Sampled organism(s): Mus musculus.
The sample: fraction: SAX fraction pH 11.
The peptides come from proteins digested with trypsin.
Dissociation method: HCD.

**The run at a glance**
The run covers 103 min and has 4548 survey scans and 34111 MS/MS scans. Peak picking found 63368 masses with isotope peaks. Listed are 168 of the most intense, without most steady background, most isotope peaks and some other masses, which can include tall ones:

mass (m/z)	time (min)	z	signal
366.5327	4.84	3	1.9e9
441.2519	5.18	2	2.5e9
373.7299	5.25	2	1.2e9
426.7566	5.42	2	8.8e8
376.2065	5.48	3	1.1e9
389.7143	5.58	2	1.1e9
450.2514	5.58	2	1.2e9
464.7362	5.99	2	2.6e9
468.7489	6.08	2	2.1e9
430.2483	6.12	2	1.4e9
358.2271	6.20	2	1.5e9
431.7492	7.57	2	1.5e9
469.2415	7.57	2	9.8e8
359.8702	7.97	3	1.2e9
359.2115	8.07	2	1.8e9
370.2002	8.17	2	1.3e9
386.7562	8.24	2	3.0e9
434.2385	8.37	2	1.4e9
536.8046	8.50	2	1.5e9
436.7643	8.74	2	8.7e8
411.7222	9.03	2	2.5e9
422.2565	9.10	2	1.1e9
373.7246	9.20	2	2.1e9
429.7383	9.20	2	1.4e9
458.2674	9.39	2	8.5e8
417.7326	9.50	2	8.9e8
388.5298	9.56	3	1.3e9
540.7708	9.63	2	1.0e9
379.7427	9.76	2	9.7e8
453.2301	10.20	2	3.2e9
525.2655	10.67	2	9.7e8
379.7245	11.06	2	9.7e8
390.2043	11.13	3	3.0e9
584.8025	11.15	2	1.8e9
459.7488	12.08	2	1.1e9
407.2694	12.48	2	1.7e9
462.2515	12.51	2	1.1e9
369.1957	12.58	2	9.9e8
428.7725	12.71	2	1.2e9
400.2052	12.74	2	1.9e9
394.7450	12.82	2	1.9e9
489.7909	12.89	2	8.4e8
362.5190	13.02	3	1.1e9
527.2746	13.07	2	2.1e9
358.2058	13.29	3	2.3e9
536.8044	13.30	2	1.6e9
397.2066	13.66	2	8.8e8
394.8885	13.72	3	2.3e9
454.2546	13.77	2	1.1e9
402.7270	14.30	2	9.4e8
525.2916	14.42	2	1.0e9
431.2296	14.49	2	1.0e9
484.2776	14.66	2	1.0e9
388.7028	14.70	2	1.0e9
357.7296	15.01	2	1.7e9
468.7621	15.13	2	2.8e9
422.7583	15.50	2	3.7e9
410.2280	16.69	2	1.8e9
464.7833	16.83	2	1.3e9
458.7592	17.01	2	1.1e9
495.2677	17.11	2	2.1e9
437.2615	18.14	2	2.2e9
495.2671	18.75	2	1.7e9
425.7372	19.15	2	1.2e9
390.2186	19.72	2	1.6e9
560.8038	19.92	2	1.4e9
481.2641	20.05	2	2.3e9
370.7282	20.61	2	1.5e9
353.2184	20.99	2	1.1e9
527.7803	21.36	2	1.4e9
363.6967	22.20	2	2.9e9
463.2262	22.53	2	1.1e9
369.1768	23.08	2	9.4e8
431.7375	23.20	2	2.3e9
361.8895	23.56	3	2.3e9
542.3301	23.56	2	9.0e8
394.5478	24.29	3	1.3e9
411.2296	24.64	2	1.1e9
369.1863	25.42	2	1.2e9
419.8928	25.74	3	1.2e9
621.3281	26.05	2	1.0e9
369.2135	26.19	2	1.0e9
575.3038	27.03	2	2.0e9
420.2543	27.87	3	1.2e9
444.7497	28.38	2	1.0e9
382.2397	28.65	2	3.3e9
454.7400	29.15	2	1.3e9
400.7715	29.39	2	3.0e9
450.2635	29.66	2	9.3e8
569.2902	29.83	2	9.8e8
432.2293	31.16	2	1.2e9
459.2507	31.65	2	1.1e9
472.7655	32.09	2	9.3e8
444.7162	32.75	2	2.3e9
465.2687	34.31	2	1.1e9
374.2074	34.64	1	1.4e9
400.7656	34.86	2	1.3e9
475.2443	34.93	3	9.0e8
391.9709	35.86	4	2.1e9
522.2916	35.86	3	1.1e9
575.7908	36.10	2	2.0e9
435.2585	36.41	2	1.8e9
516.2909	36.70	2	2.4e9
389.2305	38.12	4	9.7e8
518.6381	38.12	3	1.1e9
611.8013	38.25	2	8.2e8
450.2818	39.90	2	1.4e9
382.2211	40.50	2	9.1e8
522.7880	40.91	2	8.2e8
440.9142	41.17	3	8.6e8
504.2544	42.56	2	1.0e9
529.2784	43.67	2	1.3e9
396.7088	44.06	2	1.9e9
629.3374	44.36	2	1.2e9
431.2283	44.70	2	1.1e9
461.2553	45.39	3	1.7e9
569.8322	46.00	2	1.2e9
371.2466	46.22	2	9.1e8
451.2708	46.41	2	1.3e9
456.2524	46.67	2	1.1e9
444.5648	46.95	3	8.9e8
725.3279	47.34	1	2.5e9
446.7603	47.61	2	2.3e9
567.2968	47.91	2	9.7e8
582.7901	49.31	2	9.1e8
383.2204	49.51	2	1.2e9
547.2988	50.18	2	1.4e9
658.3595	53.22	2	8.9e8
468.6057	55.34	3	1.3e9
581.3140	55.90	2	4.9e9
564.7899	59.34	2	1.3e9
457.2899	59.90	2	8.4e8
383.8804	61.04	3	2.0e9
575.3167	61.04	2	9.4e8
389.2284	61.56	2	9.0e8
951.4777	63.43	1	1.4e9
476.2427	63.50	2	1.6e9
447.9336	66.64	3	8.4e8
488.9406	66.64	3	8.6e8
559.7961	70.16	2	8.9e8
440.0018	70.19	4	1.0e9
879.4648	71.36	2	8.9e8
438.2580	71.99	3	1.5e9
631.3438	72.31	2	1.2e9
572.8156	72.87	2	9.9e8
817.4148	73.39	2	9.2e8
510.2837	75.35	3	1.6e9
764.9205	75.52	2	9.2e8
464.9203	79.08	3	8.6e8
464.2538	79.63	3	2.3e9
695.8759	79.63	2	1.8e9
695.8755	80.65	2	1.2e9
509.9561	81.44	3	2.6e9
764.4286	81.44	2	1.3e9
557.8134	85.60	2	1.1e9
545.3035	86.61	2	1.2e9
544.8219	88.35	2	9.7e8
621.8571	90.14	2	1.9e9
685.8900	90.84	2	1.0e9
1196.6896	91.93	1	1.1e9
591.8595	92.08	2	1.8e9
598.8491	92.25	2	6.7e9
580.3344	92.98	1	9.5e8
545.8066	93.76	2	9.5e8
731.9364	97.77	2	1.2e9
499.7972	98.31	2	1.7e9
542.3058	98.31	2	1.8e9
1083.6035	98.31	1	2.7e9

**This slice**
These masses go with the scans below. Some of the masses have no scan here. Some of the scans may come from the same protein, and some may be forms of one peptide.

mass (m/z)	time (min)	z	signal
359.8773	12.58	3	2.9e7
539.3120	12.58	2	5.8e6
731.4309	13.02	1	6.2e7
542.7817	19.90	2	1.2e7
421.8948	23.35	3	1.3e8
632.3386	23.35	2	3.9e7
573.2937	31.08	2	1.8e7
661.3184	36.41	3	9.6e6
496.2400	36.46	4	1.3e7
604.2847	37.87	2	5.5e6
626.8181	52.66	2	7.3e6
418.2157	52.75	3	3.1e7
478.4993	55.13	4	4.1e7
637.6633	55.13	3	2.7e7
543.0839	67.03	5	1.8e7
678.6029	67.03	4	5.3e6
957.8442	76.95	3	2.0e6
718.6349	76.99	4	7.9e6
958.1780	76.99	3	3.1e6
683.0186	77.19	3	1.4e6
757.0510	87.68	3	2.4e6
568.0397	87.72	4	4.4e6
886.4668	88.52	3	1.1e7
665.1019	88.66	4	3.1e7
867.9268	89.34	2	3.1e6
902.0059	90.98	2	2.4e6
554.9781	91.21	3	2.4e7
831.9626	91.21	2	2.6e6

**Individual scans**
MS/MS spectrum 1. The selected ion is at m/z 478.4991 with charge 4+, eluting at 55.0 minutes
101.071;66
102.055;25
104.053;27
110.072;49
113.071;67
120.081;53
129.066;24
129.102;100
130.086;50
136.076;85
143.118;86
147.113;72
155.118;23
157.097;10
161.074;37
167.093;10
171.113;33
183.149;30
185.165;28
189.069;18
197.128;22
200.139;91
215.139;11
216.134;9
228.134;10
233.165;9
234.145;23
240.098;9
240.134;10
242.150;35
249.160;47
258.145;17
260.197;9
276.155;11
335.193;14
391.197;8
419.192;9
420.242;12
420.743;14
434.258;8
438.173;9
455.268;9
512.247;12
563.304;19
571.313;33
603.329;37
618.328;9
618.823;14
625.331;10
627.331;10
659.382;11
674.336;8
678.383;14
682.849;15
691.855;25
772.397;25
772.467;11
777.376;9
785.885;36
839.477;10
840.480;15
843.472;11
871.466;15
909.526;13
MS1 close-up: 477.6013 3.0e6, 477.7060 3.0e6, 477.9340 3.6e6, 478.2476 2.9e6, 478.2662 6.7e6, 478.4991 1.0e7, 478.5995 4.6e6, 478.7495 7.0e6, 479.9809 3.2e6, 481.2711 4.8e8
Annotated peaks: 101.071 a2 | 102.055 Imm-E | 104.053 Imm-M | 110.072 Imm-H | 129.066 b2 | 129.102 y1-H2O | 130.086 y1-NH3 | 147.113 y1 | 242.150 b3 | 258.145 y2-H2O | 276.155 y2 | 455.268 y7++ | 563.304 y9++ | 618.328 y10-H2O++ | 618.823 y10-NH3++ | 627.331 y10++ | 659.382 y5 | 682.849 y11-H2O++ | 691.855 y11++ | 772.467 y6 | 777.376 y13-NH3++ | 785.885 y13++ | 909.526 y7
Rank 1: AGLVGMEQSEHLRQVEK
Assignment confidence: 99%
Protein: Epiplakin (Eppk1, Q8R0W0)

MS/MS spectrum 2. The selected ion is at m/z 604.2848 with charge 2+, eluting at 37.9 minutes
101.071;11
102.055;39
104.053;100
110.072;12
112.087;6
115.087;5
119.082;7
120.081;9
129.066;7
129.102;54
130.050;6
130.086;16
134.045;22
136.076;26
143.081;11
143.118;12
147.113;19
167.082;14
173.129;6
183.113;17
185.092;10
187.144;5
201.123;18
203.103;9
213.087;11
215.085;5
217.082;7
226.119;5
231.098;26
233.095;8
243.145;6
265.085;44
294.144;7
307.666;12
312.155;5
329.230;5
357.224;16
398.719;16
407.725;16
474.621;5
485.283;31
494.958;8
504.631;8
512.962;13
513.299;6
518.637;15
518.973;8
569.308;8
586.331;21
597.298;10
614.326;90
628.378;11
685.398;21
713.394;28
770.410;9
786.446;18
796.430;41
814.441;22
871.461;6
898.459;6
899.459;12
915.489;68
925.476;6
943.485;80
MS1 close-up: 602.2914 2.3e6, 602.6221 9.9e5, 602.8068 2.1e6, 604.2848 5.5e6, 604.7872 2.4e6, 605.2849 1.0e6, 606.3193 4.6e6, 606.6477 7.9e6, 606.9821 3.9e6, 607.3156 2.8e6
Annotated peaks: 101.071 Imm-Q | 102.055 Imm-E | 104.053 Imm-M | 112.087 Imm-R-NH3 | 134.045 y1 | 173.129 internal TV-CO | 183.113 internal TV-H2O | 201.123 internal TV | 203.103 internal TE-CO | 213.087 internal TE-H2O | 231.098 internal TE | 265.085 y2 | 307.666 b5++ | 329.230 a3 | 357.224 b3 | 398.719 b7-H2O++ | 407.725 b7++ | 485.283 b4 | 586.331 a5 | 597.298 b5-NH3 | 614.326 b5 | 685.398 a6 | 713.394 b6 | 786.446 a7 | 796.430 b7-H2O | 814.441 b7 | 915.489 a8 | 925.476 b8-H2O | 943.485 b8
Rank 1: RTVQEVTEMD
Assignment confidence: 99%
Protein: Epiplakin (Eppk1, Q8R0W0)

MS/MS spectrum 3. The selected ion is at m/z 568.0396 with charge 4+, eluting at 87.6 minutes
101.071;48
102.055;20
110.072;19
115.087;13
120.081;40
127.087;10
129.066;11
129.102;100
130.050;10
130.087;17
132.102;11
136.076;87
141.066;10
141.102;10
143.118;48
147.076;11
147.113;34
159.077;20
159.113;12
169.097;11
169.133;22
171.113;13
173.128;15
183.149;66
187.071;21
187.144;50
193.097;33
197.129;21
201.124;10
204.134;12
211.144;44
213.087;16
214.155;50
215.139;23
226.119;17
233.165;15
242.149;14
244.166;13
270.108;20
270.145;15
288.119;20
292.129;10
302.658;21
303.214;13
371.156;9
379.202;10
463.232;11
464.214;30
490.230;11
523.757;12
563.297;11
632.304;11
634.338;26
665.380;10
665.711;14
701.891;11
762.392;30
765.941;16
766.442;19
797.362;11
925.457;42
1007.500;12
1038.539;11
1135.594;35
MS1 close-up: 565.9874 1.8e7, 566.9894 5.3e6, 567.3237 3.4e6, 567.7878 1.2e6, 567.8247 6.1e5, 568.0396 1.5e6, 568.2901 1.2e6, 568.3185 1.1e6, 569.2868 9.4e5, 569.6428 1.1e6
Annotated peaks: 101.071 Imm-Q | 102.055 Imm-E | 129.102 y1-H2O | 130.087 y1-NH3 | 136.076 Imm-Y | 147.113 y1 | 193.097 a2 | 270.108 internal TGE-H2O | 270.145 internal PAT | 288.119 internal TGE | 303.214 y2 | 379.202 y9+++ | 463.232 y7++ | 464.214 b4 | 563.297 y4 | 632.304 b6 | 634.338 y5 | 762.392 y6 | 925.457 y7 | 1038.539 y8 | 1135.594 y9
Rank 1: GYKDPATGETIPLYQAMERK as its M+1 isotope
Assignment confidence: 99%
Protein: Epiplakin (Eppk1, Q8R0W0)

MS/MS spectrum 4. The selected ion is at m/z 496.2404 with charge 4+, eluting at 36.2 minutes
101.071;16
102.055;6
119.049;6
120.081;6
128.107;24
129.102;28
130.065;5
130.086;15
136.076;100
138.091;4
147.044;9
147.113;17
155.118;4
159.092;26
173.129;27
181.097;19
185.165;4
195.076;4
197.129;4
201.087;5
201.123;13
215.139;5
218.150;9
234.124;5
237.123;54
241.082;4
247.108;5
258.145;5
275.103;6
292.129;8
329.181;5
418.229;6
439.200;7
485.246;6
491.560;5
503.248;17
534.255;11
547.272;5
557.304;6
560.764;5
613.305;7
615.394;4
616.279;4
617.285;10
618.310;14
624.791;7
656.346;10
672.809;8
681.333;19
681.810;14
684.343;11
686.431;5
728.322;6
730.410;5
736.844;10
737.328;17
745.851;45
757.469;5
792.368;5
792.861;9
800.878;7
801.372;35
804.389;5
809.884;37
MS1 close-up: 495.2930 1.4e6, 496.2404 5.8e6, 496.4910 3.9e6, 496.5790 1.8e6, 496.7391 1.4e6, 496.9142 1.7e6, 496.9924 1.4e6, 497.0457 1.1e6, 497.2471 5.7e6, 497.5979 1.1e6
Annotated peaks: 101.071 Imm-Q | 102.055 Imm-E | 129.102 y1-H2O | 130.086 y1-NH3 | 136.076 Imm-Y | 147.113 y1 | 173.129 a2 | 201.123 b2 | 258.145 y2-H2O | 292.129 internal YQ | 503.248 y7++ | 534.255 internal YQEL | 560.764 y8++ | 616.279 y9-NH3++ | 624.791 y9++ | 681.333 y10++ | 736.844 y11-H2O++ | 745.851 y11++ | 800.878 y12-H2O++ | 801.372 y12-NH3++ | 809.884 y12++
Rank 1: VTYQELQDRC[Carbamidomethyl]QREEK
Assignment confidence: 99%
Protein: Epiplakin (Eppk1, Q8R0W0)

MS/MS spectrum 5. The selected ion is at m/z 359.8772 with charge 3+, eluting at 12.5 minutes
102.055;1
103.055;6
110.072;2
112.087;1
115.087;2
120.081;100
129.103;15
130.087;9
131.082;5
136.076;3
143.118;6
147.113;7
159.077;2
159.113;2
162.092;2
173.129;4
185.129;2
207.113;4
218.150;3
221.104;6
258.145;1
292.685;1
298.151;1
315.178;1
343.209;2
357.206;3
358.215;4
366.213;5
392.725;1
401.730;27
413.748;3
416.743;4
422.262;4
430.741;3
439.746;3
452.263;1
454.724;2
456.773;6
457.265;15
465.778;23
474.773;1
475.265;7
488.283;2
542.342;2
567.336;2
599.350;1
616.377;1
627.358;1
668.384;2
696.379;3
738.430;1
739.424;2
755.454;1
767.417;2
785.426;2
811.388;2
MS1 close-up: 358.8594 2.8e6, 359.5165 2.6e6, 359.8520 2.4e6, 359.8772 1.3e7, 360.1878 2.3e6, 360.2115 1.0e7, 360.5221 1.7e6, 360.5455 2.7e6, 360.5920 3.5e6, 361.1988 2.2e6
Annotated peaks: 102.055 Imm-E | 112.087 Imm-R-NH3 | 120.081 Imm-F | 129.103 y1-H2O | 130.087 y1-NH3 | 131.082 internal SA-CO | 147.113 y1 | 159.077 internal SA | 207.113 a2 | 218.150 y2 | 315.178 internal SAR | 413.748 y7-NH3++ | 422.262 y7++ | 430.741 b7++ | 456.773 y8-H2O++ | 457.265 y8-NH3++ | 465.778 y8++ | 599.350 y5-NH3 | 616.377 y5 | 755.454 y6-NH3
Rank 1: FSARIREAK
Assignment confidence: 99%
Protein: Mitochondrial inner membrane protein OXA1L (Oxa1l, Q8BGA9)

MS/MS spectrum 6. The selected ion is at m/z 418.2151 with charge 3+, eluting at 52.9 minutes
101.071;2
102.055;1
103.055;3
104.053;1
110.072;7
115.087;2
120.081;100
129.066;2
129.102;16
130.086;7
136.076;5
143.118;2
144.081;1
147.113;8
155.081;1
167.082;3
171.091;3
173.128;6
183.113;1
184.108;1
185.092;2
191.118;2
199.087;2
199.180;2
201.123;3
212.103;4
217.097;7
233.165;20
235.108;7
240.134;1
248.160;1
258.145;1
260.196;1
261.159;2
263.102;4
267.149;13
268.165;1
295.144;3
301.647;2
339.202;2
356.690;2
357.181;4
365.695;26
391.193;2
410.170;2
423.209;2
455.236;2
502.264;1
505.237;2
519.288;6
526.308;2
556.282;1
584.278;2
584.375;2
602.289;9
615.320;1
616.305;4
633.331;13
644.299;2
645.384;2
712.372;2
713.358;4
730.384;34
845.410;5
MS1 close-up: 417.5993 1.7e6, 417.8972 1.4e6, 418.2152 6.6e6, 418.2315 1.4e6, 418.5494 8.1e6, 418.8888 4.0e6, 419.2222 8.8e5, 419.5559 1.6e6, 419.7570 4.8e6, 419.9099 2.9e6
Annotated peaks: 102.055 Imm-E | 120.081 Imm-F | 129.102 y1-H2O | 130.086 y1-NH3 | 147.113 y1 | 184.108 internal PN-CO | 212.103 internal PN | 233.165 a2 | 235.108 internal FD-CO | 258.145 y2-H2O | 261.159 b2 | 263.102 internal FD | 267.149 internal FF-CO | 295.144 internal FF | 356.690 y6-H2O++ | 357.181 y6-NH3++ | 365.695 y6++ | 410.170 internal FFD | 423.209 y7++ | 455.236 internal PNSR | 502.264 y4-NH3 | 519.288 y4 | 584.278 internal PNSRE | 615.320 y5-H2O | 616.305 y5-NH3 | 633.331 y5 | 712.372 y6-H2O | 713.358 y6-NH3 | 730.384 y6 | 845.410 y7
Rank 1: LFFDPNSREK
Assignment confidence: 99%
Protein: Epiplakin (Eppk1, Q8R0W0)

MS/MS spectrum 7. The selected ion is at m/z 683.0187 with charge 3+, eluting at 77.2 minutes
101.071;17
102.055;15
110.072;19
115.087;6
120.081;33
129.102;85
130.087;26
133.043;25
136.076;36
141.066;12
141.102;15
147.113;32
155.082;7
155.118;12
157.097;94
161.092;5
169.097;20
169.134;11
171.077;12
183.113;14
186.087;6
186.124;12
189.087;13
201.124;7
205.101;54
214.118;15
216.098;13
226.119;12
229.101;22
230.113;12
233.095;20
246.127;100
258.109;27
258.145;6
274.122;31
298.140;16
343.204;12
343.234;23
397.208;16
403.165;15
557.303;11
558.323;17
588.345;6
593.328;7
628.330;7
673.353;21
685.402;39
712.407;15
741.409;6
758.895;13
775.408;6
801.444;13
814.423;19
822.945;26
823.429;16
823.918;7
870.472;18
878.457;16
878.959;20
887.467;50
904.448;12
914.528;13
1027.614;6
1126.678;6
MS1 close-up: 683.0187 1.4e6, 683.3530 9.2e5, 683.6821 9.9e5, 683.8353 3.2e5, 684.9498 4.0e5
Annotated peaks: 102.055 Imm-E | 129.102 y1-H2O | 130.087 y1-NH3 | 133.043 a1 | 136.076 Imm-Y | 147.113 y1 | 246.127 a2 | 274.122 b2 | 343.204 y6++ | 403.165 b3 | 588.345 y5 | 628.330 y11++ | 685.402 y6 | 741.409 y13++ | 822.945 y14++ | 870.472 y8 | 878.457 y15-H2O++ | 878.959 y15-NH3++ | 887.467 y15++
Rank 1: C[Carbamidomethyl]LEYLLRNDANPGIRDK
Assignment confidence: 99%
Protein: Serine/threonine-protein phosphatase 6 regulatory ankyrin repeat subunit A (Ankrd28, Q505D1)

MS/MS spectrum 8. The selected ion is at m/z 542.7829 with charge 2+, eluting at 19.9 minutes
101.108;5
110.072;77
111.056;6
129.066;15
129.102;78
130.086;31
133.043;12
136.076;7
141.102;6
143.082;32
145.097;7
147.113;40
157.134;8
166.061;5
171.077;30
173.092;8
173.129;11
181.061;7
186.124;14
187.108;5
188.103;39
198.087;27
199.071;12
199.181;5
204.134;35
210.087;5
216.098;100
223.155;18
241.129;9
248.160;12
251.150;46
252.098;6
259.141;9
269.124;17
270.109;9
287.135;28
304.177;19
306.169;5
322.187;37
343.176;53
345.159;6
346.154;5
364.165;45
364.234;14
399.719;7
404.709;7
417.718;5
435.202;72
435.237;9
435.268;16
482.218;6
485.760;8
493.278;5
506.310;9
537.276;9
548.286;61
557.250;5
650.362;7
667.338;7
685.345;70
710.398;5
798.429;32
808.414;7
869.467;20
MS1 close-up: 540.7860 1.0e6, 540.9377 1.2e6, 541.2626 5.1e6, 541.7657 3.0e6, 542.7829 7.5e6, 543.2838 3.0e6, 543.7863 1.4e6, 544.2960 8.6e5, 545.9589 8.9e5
Annotated peaks: 101.108 Imm-K | 110.072 Imm-H | 129.102 y1-H2O | 130.086 y1-NH3 | 133.043 Imm-C(cam) | 145.097 internal TA-CO | 147.113 y1 | 173.092 internal TA | 186.124 y2-H2O | 187.108 y2-NH3 | 188.103 a2 | 198.087 b2-H2O | 199.071 b2-NH3 | 204.134 y2 | 216.098 b2 | 223.155 internal LH-CO | 251.150 internal LH | 259.141 a3 | 269.124 b3-H2O | 270.109 b3-NH3 | 287.135 b3 | 322.187 internal ALH | 343.176 y6++ | 345.159 internal LAC[Carbamidomethyl] | 346.154 y3-H2O | 364.165 y3 | 364.234 internal LHL | 399.719 y7++ | 435.202 y4 | 435.237 y8++ | 435.268 internal ALHL | 482.218 internal HLAC[Carbamidomethyl] | 485.760 y9++ | 537.276 b5 | 548.286 y5 | 650.362 b6 | 685.345 y6 | 798.429 y7 | 869.467 y8
Rank 1: NTALHLAC[Carbamidomethyl]GK
Assignment confidence: 99%
Protein: Serine/threonine-protein phosphatase 6 regulatory ankyrin repeat subunit A (Ankrd28, Q505D1)

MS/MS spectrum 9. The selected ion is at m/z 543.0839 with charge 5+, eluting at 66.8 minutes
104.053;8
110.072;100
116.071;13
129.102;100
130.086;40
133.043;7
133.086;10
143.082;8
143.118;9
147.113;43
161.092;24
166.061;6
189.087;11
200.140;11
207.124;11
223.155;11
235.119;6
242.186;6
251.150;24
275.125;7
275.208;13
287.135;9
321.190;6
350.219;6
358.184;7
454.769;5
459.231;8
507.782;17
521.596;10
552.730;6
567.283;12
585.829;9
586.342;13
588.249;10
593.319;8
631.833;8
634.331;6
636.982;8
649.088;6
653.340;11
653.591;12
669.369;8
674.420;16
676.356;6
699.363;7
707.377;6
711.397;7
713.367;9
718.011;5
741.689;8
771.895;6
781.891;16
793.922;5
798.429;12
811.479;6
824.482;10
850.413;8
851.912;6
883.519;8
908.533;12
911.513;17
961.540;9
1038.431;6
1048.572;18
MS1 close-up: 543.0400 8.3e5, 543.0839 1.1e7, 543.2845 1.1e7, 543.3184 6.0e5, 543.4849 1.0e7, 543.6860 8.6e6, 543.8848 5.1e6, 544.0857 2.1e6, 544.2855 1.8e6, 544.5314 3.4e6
Annotated peaks: 104.053 Imm-M | 110.072 Imm-H | 129.102 y1-H2O | 130.086 y1-NH3 | 133.043 Imm-C(cam) | 147.113 y1 | 161.092 a2 | 189.087 b2 | 207.124 internal PH-CO | 223.155 internal IH-CO | 235.119 internal PH | 242.186 internal LK | 251.150 internal IH | 275.125 internal HH | 275.208 y2 | 287.135 internal SQA | 350.219 internal VIH | 358.184 internal SNR | 454.769 y8++ | 459.231 b4 | 521.596 y13+++ | 567.283 y14+++ | 634.331 internal PHSQAL | 669.369 b6 | 674.420 y6 | 713.367 y12++ | 781.891 y13++ | 811.479 y7 | 850.413 y14++ | 908.533 y8
Rank 1: TSNRPLMVIHHLDEC[Carbamidomethyl]PHSQALKK
Assignment confidence: 99%
Protein: Anterior gradient protein 2 homolog (Agr2, O88312)

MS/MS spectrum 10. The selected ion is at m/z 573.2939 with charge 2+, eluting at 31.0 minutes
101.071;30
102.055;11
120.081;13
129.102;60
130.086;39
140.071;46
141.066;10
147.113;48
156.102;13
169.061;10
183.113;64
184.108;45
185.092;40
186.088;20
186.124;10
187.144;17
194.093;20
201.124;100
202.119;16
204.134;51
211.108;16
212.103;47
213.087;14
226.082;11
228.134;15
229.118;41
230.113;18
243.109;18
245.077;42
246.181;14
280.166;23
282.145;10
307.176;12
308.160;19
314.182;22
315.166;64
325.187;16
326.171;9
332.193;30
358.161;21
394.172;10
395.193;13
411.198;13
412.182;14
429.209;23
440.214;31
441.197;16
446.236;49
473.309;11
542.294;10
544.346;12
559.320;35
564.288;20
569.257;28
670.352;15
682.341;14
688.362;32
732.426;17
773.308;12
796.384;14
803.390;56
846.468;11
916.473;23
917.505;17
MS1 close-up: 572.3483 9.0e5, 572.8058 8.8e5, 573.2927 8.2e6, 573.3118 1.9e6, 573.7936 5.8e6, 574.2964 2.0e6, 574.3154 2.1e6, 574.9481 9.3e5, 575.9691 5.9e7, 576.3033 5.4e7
Annotated peaks: 101.071 a1 | 102.055 Imm-E | 129.102 y1-H2O | 130.086 y1-NH3 | 147.113 y1 | 186.088 internal QG | 186.124 y2-H2O | 202.119 a2 | 204.134 y2 | 212.103 b2-H2O | 213.087 b2-NH3 | 228.134 internal LN | 230.113 b2 | 243.109 internal NQ | 245.077 internal DE | 280.166 y5++ | 314.182 y3-H2O | 315.166 y3-NH3 | 325.187 b3-H2O | 326.171 b3-NH3 | 332.193 y3 | 358.161 internal LDE | 429.209 y4-NH3 | 440.214 b4-H2O | 441.197 b4-NH3 | 446.236 y4 | 542.294 y5-NH3 | 559.320 y5 | 564.288 precursor-H2O++ | 569.257 b5-H2O | 670.352 y6-H2O | 682.341 b6-H2O | 688.362 y6 | 796.384 b7-H2O | 803.390 y7 | 916.473 y8
Rank 1: QTLDELNQGK
Assignment confidence: 99%
Protein: Epiplakin (Eppk1, Q8R0W0)
Another precursor seems to contribute: EVANSTANLVK, charge 2, m/z 573.31; its peaks: 229.118 b2 | 246.181 y2 | 473.309 y4 | 544.346 y5 | 732.426 y7 | 846.468 y8 | 917.505 y9

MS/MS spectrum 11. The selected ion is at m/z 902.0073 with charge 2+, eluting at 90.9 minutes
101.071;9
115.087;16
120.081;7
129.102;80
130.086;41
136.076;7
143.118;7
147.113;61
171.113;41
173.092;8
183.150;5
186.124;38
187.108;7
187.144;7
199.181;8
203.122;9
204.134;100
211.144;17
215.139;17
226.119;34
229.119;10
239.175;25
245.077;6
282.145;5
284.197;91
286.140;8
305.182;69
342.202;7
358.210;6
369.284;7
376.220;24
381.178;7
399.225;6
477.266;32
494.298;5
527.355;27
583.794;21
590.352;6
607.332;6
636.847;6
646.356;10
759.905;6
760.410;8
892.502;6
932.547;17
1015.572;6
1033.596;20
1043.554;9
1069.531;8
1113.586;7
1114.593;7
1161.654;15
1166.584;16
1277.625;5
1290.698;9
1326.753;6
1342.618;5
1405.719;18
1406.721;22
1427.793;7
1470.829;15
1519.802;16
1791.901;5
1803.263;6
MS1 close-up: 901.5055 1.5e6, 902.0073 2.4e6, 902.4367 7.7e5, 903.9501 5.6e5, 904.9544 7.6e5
Annotated peaks: 101.071 Imm-Q | 129.102 y1-H2O | 130.086 y1-NH3 | 143.118 a2 | 147.113 y1 | 171.113 b2 | 173.092 internal TA | 186.124 y2-H2O | 187.108 y2-NH3 | 187.144 internal LT-CO | 204.134 y2 | 215.139 internal LT | 229.119 internal LD | 245.077 internal DE | 284.197 b3 | 305.182 y3 | 342.202 internal LLD | 358.210 y4-H2O | 376.220 y4 | 399.225 internal GLLD | 477.266 y5 | 494.298 b5-H2O | 590.352 y6 | 636.847 y12-H2O++ | 759.905 y14++ | 760.410 y14++ isotope | 892.502 precursor-H2O++ | 932.547 y9 | 1015.572 y10-H2O | 1033.596 y10 | 1113.586 b10 | 1114.593 b10 isotope | 1161.654 y11 | 1290.698 y12 | 1405.719 y13 | 1406.721 y13 isotope
Rank 1: LGLLDEQTSRVLTATGK as its M+1 isotope
Assignment confidence: 99%
Protein: Epiplakin (Eppk1, Q8R0W0)

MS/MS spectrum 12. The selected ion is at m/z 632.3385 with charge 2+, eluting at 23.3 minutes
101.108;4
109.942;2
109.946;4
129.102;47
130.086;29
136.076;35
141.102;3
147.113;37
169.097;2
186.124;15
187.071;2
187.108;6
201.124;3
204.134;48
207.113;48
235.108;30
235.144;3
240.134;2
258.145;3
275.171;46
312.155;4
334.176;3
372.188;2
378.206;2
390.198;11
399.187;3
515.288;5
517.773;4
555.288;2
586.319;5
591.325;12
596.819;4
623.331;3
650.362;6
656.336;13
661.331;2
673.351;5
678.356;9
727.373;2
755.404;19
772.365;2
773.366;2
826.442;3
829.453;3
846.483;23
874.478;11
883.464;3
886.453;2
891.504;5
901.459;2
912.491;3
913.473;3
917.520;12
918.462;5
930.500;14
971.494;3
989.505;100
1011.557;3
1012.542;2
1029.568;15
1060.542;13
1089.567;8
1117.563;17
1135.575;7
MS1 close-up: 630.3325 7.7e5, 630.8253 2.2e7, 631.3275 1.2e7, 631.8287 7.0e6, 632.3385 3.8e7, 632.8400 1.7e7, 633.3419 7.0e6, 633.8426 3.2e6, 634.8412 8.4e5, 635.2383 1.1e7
Annotated peaks: 101.108 Imm-K | 129.102 y1-H2O | 130.086 y1-NH3 | 136.076 Imm-Y | 147.113 y1 | 186.124 y2-H2O | 187.071 internal DA | 187.108 y2-NH3 | 201.124 internal VT | 204.134 y2 | 207.113 a2 | 235.108 b2 | 258.145 y3-NH3 | 275.171 y3 | 312.155 internal PVD | 334.176 b3 | 372.188 y4-H2O | 390.198 y4 | 399.187 internal SPVD | 515.288 y10++ | 586.319 y6 | 591.325 b5 | 596.819 y11++ | 623.331 precursor-H2O++ | 650.362 a6 | 661.331 b6-NH3 | 673.351 y7 | 678.356 b6 | 829.453 y8 | 846.483 a8 | 874.478 b8 | 912.491 y9-H2O | 913.473 y9-NH3 | 930.500 y9 | 971.494 b9-H2O | 989.505 b9 | 1011.557 y10-H2O | 1012.542 y10-NH3 | 1029.568 y10 | 1060.542 b10 | 1089.567 a11 | 1117.563 b11
Rank 1: AYVTRSPVDAGK
Assignment confidence: 99%
Protein: Carboxymethylenebutenolidase homolog (Cmbl, Q8R1G2)

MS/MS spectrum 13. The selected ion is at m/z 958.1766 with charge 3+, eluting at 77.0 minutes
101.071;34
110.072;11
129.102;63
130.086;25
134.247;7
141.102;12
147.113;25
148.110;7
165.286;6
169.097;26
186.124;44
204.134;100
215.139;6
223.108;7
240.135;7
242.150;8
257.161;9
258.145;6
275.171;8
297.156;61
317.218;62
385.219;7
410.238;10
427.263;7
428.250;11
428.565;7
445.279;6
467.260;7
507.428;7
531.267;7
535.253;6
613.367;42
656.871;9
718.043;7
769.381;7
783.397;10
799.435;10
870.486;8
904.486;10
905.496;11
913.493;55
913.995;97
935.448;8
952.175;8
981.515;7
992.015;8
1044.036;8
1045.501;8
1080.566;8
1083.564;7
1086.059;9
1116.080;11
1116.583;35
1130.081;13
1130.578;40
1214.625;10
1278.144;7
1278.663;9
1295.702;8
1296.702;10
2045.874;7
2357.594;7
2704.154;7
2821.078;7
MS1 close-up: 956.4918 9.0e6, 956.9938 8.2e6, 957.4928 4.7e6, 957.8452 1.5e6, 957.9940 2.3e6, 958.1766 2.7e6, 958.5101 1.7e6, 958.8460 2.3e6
Annotated peaks: 101.071 Imm-Q | 129.102 y1-H2O | 130.086 y1-NH3 | 147.113 y1 | 186.124 y2-H2O | 204.134 y2 | 215.139 a2 | 240.135 internal AAP | 297.156 internal PAQ | 317.218 y3 | 410.238 internal PAQL | 427.263 y4-H2O | 428.250 y4-NH3 | 445.279 y4 | 467.260 internal PAQLG | 613.367 y6 | 656.871 b12++ | 799.435 b15++ | 904.486 b17-H2O++ | 913.493 b17++ | 913.995 b17++ isotope | 952.175 precursor-NH3+++ | 992.015 b19-NH3++ | 1044.036 b20++ | 1086.059 b21-NH3++ | 1130.081 b22++ | 1130.578 b22++ isotope | 1295.702 b12-NH3 | 1296.702 b12-NH3 isotope
Rank 1: ELNTLRVTRSAAPSTLDSSSTAPAQLGK as its M+1 isotope
Assignment confidence: 90%
Protein: Signal recognition particle receptor subunit beta (Srprb, P47758)

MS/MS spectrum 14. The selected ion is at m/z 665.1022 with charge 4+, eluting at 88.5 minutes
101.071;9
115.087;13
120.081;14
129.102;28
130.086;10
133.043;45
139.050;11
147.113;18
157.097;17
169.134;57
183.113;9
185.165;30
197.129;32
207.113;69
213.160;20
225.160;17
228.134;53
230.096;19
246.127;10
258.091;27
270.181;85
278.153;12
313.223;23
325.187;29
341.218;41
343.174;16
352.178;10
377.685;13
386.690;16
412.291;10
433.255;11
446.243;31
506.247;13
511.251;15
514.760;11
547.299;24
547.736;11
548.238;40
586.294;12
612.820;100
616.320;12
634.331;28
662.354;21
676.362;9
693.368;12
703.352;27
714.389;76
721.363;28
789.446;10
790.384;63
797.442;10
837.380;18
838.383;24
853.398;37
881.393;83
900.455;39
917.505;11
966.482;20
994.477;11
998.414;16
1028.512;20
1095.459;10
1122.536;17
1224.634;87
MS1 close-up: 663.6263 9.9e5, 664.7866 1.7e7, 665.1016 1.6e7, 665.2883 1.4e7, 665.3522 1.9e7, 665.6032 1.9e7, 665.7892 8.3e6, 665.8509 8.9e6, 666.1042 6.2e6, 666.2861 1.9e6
Annotated peaks: 101.071 Imm-Q | 129.102 y1-H2O | 130.086 y1-NH3 | 133.043 Imm-C(cam) | 147.113 y1 | 228.134 internal LGG | 270.181 internal GVL | 325.187 internal PVQ | 341.218 internal IAGV | 352.178 b7-H2O++ | 433.255 b3 | 506.247 y9-NH3++ | 511.251 internal PVQGE | 514.760 y9++ | 547.299 b5 | 612.820 y11++ | 616.320 b6-H2O | 634.331 b6 | 662.354 y12++ | 693.368 a7 | 703.352 b7-H2O | 714.389 y6 | 721.363 b7 | 853.398 a8 | 881.393 b8 | 900.455 y8 | 966.482 a9 | 994.477 b9 | 1028.512 y9 | 1122.536 b11 | 1224.634 y11
Rank 1: RYLGGSSC[Carbamidomethyl]IAGVLVPVQGEPGRQEK
Assignment confidence: 99%
Protein: Epiplakin (Eppk1, Q8R0W0)

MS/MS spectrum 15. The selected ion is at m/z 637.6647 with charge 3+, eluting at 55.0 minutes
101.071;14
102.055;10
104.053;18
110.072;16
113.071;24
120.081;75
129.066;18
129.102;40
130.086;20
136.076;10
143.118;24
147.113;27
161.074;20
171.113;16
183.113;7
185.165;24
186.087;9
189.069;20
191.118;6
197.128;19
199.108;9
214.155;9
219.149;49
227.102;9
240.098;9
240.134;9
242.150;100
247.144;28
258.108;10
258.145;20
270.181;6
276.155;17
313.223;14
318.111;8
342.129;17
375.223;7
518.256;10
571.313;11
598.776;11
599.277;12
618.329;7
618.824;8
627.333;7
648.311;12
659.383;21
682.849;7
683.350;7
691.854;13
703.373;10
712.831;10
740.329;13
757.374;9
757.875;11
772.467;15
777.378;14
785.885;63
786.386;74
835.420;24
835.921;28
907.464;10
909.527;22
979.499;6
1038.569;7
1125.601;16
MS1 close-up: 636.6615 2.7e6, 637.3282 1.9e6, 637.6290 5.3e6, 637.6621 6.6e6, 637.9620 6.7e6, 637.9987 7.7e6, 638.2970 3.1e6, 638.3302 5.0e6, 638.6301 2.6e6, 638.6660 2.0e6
The same neutral mass as scan 1, in a different charge state and at about the same time. The peaks in common include that scan's y1, y2, y5, y6, y7, y10++, y11++ and y13++.
Annotated peaks: 101.071 a2 | 102.055 Imm-E | 104.053 Imm-M | 110.072 Imm-H | 129.066 b2 | 129.102 y1-H2O | 130.086 y1-NH3 | 143.118 internal GL-CO | 147.113 y1 | 161.074 internal GM-CO | 171.113 internal GL | 189.069 internal GM | 214.155 a3 | 240.098 internal EQ-H2O | 242.150 b3 | 258.108 internal EQ | 258.145 y2-H2O | 270.181 internal GLV | 276.155 y2 | 318.111 internal GME | 375.223 y3 | 618.329 y10-H2O++ | 618.824 y10-NH3++ | 627.333 y10++ | 659.383 y5 | 682.849 y11-H2O++ | 683.350 y11-H2O++ isotope | 691.854 y11++ | 757.374 y12++ | 757.875 y12++ isotope | 772.467 y6 | 777.378 y13-NH3++ | 785.885 y13++ | 786.386 b8 | 835.420 y14++ | 835.921 y14++ isotope | 909.527 y7 | 1038.569 y8 | 1125.601 y9
Rank 1: AGLVGMEQSEHLRQVEK
Assignment confidence: 99%
Protein: Epiplakin (Eppk1, Q8R0W0)

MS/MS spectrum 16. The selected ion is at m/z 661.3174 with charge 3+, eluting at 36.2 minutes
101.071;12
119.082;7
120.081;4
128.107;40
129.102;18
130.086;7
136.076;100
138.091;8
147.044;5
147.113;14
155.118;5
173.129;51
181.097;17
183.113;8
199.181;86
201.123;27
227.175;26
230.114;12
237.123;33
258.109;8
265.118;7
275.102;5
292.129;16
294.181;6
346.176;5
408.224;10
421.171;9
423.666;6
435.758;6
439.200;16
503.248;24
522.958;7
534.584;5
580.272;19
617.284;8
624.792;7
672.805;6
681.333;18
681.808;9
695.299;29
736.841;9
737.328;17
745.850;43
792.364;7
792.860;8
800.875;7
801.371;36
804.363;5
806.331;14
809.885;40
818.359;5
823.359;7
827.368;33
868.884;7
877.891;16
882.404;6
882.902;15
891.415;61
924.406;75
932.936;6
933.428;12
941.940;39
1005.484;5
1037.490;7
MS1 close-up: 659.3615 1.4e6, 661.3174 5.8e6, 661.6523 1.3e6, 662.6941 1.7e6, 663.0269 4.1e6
The same neutral mass as scan 4, in a different charge state and at about the same time. Shared peaks include that scan's b2, y1, y7++, y9++, y10++, y11++ and y12++.
Annotated peaks: 101.071 Imm-Q | 129.102 y1-H2O | 130.086 y1-NH3 | 136.076 Imm-Y | 147.113 y1 | 173.129 a2 | 183.113 b2-H2O | 201.123 b2 | 230.114 internal QE-CO | 237.123 internal TY-CO | 258.109 internal QE | 265.118 internal TY | 292.129 internal YQ | 346.176 b3-H2O | 421.171 internal YQE | 503.248 y7++ | 624.792 y9++ | 681.333 y10++ | 745.850 y11++ | 800.875 y12-H2O++ | 801.371 y12-NH3++ | 809.885 y12++ | 882.404 y13-H2O++ | 882.902 y13-NH3++ | 891.415 y13++ | 932.936 y14-H2O++ | 933.428 y14-NH3++ | 941.940 y14++ | 1005.484 y7
Rank 1: VTYQELQDRC[Carbamidomethyl]QREEK
Assignment confidence: 99%
Protein: Epiplakin (Eppk1, Q8R0W0)

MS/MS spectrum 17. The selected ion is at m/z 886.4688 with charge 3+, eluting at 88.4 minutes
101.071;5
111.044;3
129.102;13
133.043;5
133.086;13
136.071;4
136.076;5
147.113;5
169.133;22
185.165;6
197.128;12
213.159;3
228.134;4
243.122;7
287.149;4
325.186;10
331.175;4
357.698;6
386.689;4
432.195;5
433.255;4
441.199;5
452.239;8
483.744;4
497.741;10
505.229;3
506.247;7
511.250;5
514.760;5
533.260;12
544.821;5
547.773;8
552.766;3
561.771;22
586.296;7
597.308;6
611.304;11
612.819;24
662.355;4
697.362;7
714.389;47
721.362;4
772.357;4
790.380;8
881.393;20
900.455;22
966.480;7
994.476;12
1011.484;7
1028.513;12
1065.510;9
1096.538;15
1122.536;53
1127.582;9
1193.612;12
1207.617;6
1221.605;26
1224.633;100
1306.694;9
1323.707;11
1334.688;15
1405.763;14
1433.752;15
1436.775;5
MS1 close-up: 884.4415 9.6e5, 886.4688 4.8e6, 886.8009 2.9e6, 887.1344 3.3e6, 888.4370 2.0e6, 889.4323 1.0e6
Same neutral mass as scan 14, in a different charge state and at about the same time. Shared peaks include scan 14's y1, y6, y8, y9, y9++, y11, y11++ and y12++.
Annotated peaks: 101.071 Imm-Q | 129.102 y1-H2O | 133.043 Imm-C(cam) | 136.076 Imm-Y | 147.113 y1 | 169.133 internal VP-CO | 185.165 internal VL-CO | 197.128 internal VP | 213.159 internal VL | 228.134 internal VQ | 325.186 internal PVQ | 357.698 y6++ | 432.195 b8-H2O++ | 433.255 b3 | 441.199 b8++ | 497.741 b9++ | 506.247 y9-NH3++ | 511.250 internal PVQGE | 514.760 y9++ | 533.260 b10++ | 552.766 b11-H2O++ | 561.771 b11++ | 611.304 b12++ | 612.819 y11++ | 662.355 y12++ | 697.362 y6-NH3 | 714.389 y6 | 721.362 b7 | 881.393 b8 | 900.455 y8 | 966.480 a9 | 994.476 b9 | 1011.484 y9-NH3 | 1028.513 y9 | 1065.510 b10 | 1122.536 b11 | 1127.582 y10 | 1193.612 a12 | 1207.617 y11-NH3 | 1221.605 b12 | 1224.633 y11 | 1306.694 a13 | 1323.707 y12 | 1334.688 b13 | 1405.763 a14 | 1433.752 b14 | 1436.775 y13
Rank 1: RYLGGSSC[Carbamidomethyl]IAGVLVPVQGEPGRQEK
Assignment confidence: 99%
Protein: Epiplakin (Eppk1, Q8R0W0)

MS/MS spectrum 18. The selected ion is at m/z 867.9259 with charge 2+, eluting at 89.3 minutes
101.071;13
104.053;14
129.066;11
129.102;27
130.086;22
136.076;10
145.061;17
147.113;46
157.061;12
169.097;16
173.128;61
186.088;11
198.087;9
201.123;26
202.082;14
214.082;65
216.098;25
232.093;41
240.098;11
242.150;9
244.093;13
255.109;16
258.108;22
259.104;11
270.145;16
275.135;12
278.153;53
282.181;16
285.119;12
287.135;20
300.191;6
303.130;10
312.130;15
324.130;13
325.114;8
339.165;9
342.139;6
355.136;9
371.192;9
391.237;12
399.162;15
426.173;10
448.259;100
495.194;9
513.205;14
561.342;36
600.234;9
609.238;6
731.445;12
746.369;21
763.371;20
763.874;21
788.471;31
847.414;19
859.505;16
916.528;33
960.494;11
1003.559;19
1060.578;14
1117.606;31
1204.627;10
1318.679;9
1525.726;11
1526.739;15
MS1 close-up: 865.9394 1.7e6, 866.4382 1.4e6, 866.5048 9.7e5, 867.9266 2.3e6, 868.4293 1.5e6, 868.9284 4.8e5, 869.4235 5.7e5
Annotated peaks: 101.071 internal GA-CO | 104.053 Imm-M | 129.066 internal GA | 129.102 y1-H2O | 130.086 y1-NH3 | 145.061 internal SG | 147.113 y1 | 157.061 b2-H2O | 186.088 internal GAG | 198.087 internal SGA-H2O | 202.082 internal GGS | 214.082 b3-H2O | 216.098 internal SGA | 232.093 b3 | 259.104 internal GGGS | 275.135 a4 | 278.153 y2 | 285.119 b4-H2O | 303.130 b4 | 342.139 b5-H2O | 391.237 y3 | 399.162 b6-H2O | 448.259 y4 | 513.205 b8-H2O | 561.342 y5 | 600.234 b9-H2O | 731.445 y7 | 788.471 y8 | 859.505 y9 | 916.528 y10 | 1003.559 y11 | 1060.578 y12 | 1117.606 y13 | 1204.627 y14 | 1318.679 y16
Rank 1: SSGAGGGGSGGSGAGGLIGLMK
Assignment confidence: 99%
Protein: E3 ubiquitin-protein ligase CBL (Cbl, P22682)

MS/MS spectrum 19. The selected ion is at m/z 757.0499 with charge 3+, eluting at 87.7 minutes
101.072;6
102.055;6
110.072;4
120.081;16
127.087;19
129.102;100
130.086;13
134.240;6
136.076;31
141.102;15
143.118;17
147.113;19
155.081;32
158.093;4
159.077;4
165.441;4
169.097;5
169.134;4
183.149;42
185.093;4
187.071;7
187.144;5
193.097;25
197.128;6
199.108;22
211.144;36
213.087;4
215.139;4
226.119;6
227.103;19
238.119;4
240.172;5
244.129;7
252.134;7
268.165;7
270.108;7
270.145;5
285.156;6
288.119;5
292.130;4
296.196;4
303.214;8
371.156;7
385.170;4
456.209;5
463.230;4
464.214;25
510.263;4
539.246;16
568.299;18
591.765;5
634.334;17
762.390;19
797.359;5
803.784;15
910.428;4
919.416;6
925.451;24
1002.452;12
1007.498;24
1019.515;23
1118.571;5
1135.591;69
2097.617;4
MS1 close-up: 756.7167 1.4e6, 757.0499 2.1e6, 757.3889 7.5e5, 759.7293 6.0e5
Annotated peaks: 101.072 Imm-Q | 102.055 Imm-E | 129.102 y1-H2O | 130.086 y1-NH3 | 136.076 Imm-Y | 147.113 y1 | 193.097 a2 | 252.134 internal PAT-H2O | 270.108 internal TGE-H2O | 270.145 internal PAT | 288.119 internal TGE | 303.214 y2 | 385.170 internal DPAT | 456.209 internal PATGE | 463.230 y7++ | 464.214 b4 | 568.299 y9++ | 634.334 y5 | 762.390 y6 | 910.428 b17-NH3++ | 919.416 b9 | 925.451 y7 | 1002.452 b10-H2O | 1118.571 y9-NH3 | 1135.591 y9
Rank 1: GYKDPATGETIPLYQAMERK as its M+1 isotope
Assignment confidence: 90%
Protein: Epiplakin (Eppk1, Q8R0W0)

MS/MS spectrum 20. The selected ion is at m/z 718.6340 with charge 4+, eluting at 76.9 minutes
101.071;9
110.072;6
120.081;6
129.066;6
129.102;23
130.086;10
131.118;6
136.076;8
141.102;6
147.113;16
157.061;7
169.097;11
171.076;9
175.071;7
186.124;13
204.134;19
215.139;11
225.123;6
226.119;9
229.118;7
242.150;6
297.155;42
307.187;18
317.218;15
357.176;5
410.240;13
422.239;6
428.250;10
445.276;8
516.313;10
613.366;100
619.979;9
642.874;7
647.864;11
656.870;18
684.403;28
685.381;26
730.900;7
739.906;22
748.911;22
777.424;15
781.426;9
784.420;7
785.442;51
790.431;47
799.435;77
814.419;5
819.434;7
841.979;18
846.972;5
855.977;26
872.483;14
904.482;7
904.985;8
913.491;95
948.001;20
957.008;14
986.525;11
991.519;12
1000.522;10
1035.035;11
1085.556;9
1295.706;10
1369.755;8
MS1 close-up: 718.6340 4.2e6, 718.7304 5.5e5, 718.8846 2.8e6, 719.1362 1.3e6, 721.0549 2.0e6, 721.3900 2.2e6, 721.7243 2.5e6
Annotated peaks: 101.071 Imm-Q | 129.102 y1-H2O | 130.086 y1-NH3 | 141.102 internal AP-CO | 147.113 y1 | 157.061 internal SS-H2O | 169.097 internal AP | 175.071 internal SS | 186.124 y2-H2O | 204.134 y2 | 215.139 a2 | 225.123 b2-H2O | 229.118 internal LD | 242.150 internal QL | 297.155 internal PAQ | 307.187 y6++ | 317.218 y3 | 357.176 b3 | 410.240 internal PAQL | 428.250 y4-NH3 | 445.276 y4 | 516.313 y5 | 613.366 y6 | 647.864 b12-H2O++ | 656.870 b12++ | 684.403 y7 | 739.906 b14-H2O++ | 748.911 b14++ | 790.431 b15-H2O++ | 799.435 b15++ | 846.972 b16-H2O++ | 855.977 b16++ | 872.483 y9 | 904.482 b17-H2O++ | 904.985 b17-NH3++ | 913.491 b17++ | 948.001 b18-H2O++ | 957.008 b18++ | 991.519 b19-H2O++ | 1000.522 b19++ | 1035.035 b20-H2O++ | 1085.556 b21-H2O++ | 1295.706 b12-NH3
Rank 1: ELNTLRVTRSAAPSTLDSSSTAPAQLGK
Assignment confidence: 99%
Protein: Signal recognition particle receptor subunit beta (Srprb, P47758)

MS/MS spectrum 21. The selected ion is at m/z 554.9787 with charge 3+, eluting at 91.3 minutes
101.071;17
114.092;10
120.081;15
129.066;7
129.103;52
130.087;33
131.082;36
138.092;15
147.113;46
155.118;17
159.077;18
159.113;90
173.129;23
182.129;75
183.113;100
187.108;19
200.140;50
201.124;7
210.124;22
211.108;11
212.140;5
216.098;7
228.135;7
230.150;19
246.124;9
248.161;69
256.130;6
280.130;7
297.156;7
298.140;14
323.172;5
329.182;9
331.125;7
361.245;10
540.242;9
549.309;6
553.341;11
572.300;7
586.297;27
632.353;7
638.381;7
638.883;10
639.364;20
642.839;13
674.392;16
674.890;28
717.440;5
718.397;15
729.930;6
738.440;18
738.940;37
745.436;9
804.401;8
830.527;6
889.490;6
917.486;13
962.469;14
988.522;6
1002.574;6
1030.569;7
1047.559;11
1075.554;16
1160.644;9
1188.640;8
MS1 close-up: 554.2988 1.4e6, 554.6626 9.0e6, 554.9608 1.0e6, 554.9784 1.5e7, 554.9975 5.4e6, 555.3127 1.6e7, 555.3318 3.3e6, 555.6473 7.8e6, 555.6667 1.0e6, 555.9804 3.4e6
Annotated peaks: 101.071 a1 | 120.081 Imm-F | 129.103 y1-H2O | 130.087 y1-NH3 | 147.113 y1 | 200.140 a2 | 210.124 b2-H2O | 211.108 b2-NH3 | 216.098 internal SAG | 228.135 b2 | 230.150 y2-H2O | 248.161 y2 | 297.156 b3-H2O | 298.140 b3-NH3 | 329.182 internal SQL | 331.125 internal SAGD | 361.245 y3 | 540.242 b6-H2O | 553.341 y9++ | 586.297 b11-H2O++ | 639.364 y11++ | 642.839 b12-H2O++ | 674.890 y12++ | 718.397 y13++
Rank 1: QVSAGDLFRSQLITK
Assignment confidence: 99%
Protein: Epiplakin (Eppk1, Q8R0W0)

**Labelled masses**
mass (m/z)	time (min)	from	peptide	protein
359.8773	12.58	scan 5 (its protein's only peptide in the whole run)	FSARIREAK	Oxa1l (rests on one peptide)
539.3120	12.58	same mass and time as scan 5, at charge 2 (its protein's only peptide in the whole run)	FSARIREAK	Oxa1l (rests on one peptide)
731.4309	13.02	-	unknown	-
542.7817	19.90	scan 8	NTALHLAC[Carbamidomethyl]GK	Ankrd28
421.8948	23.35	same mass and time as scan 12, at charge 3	AYVTRSPVDAGK	Cmbl
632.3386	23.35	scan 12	AYVTRSPVDAGK	Cmbl
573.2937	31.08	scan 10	QTLDELNQGK	Eppk1
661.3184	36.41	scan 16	VTYQELQDRC[Carbamidomethyl]QREEK	Eppk1
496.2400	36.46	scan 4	VTYQELQDRC[Carbamidomethyl]QREEK	Eppk1
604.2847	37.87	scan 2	RTVQEVTEMD	Eppk1
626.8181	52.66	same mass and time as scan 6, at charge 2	LFFDPNSREK	Eppk1
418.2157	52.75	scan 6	LFFDPNSREK	Eppk1
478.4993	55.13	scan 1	AGLVGMEQSEHLRQVEK	Eppk1
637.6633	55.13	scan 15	AGLVGMEQSEHLRQVEK	Eppk1
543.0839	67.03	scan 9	TSNRPLMVIHHLDEC[Carbamidomethyl]PHSQALKK	Agr2
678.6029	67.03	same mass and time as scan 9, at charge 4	TSNRPLMVIHHLDEC[Carbamidomethyl]PHSQALKK	Agr2
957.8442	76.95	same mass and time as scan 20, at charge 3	ELNTLRVTRSAAPSTLDSSSTAPAQLGK	Srprb
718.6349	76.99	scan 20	ELNTLRVTRSAAPSTLDSSSTAPAQLGK	Srprb
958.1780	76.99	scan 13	ELNTLRVTRSAAPSTLDSSSTAPAQLGK as its M+1 isotope	Srprb
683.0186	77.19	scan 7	C[Carbamidomethyl]LEYLLRNDANPGIRDK	Ankrd28
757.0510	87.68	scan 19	GYKDPATGETIPLYQAMERK as its M+1 isotope	Eppk1
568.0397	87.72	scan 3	GYKDPATGETIPLYQAMERK as its M+1 isotope	Eppk1
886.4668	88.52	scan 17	RYLGGSSC[Carbamidomethyl]IAGVLVPVQGEPGRQEK	Eppk1
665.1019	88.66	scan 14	RYLGGSSC[Carbamidomethyl]IAGVLVPVQGEPGRQEK	Eppk1
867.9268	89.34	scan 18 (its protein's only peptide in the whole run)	SSGAGGGGSGGSGAGGLIGLMK	Cbl (rests on one peptide)
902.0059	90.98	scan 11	LGLLDEQTSRVLTATGK as its M+1 isotope	Eppk1
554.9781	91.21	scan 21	QVSAGDLFRSQLITK	Eppk1
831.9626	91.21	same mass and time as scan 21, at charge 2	QVSAGDLFRSQLITK	Eppk1

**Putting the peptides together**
- Scans 1, 2, 3, 4, 6, 10, 11, 14, 15, 16, 17, 19 and 21: 9 peptides of Epiplakin (Eppk1, Q8R0W0). These scans cover residues 1314-1330, 1390-1406, 1410-1419, 1535-1569, 1985-2004, 2071-2085 and 2741-2765 of its 6548 residues.
- Scans 7 and 8: 2 peptides of Serine/threonine-protein phosphatase 6 regulatory ankyrin repeat subunit A (Ankrd28, Q505D1). These scans cover residues 487-503 and 891-900 of its 1053 residues.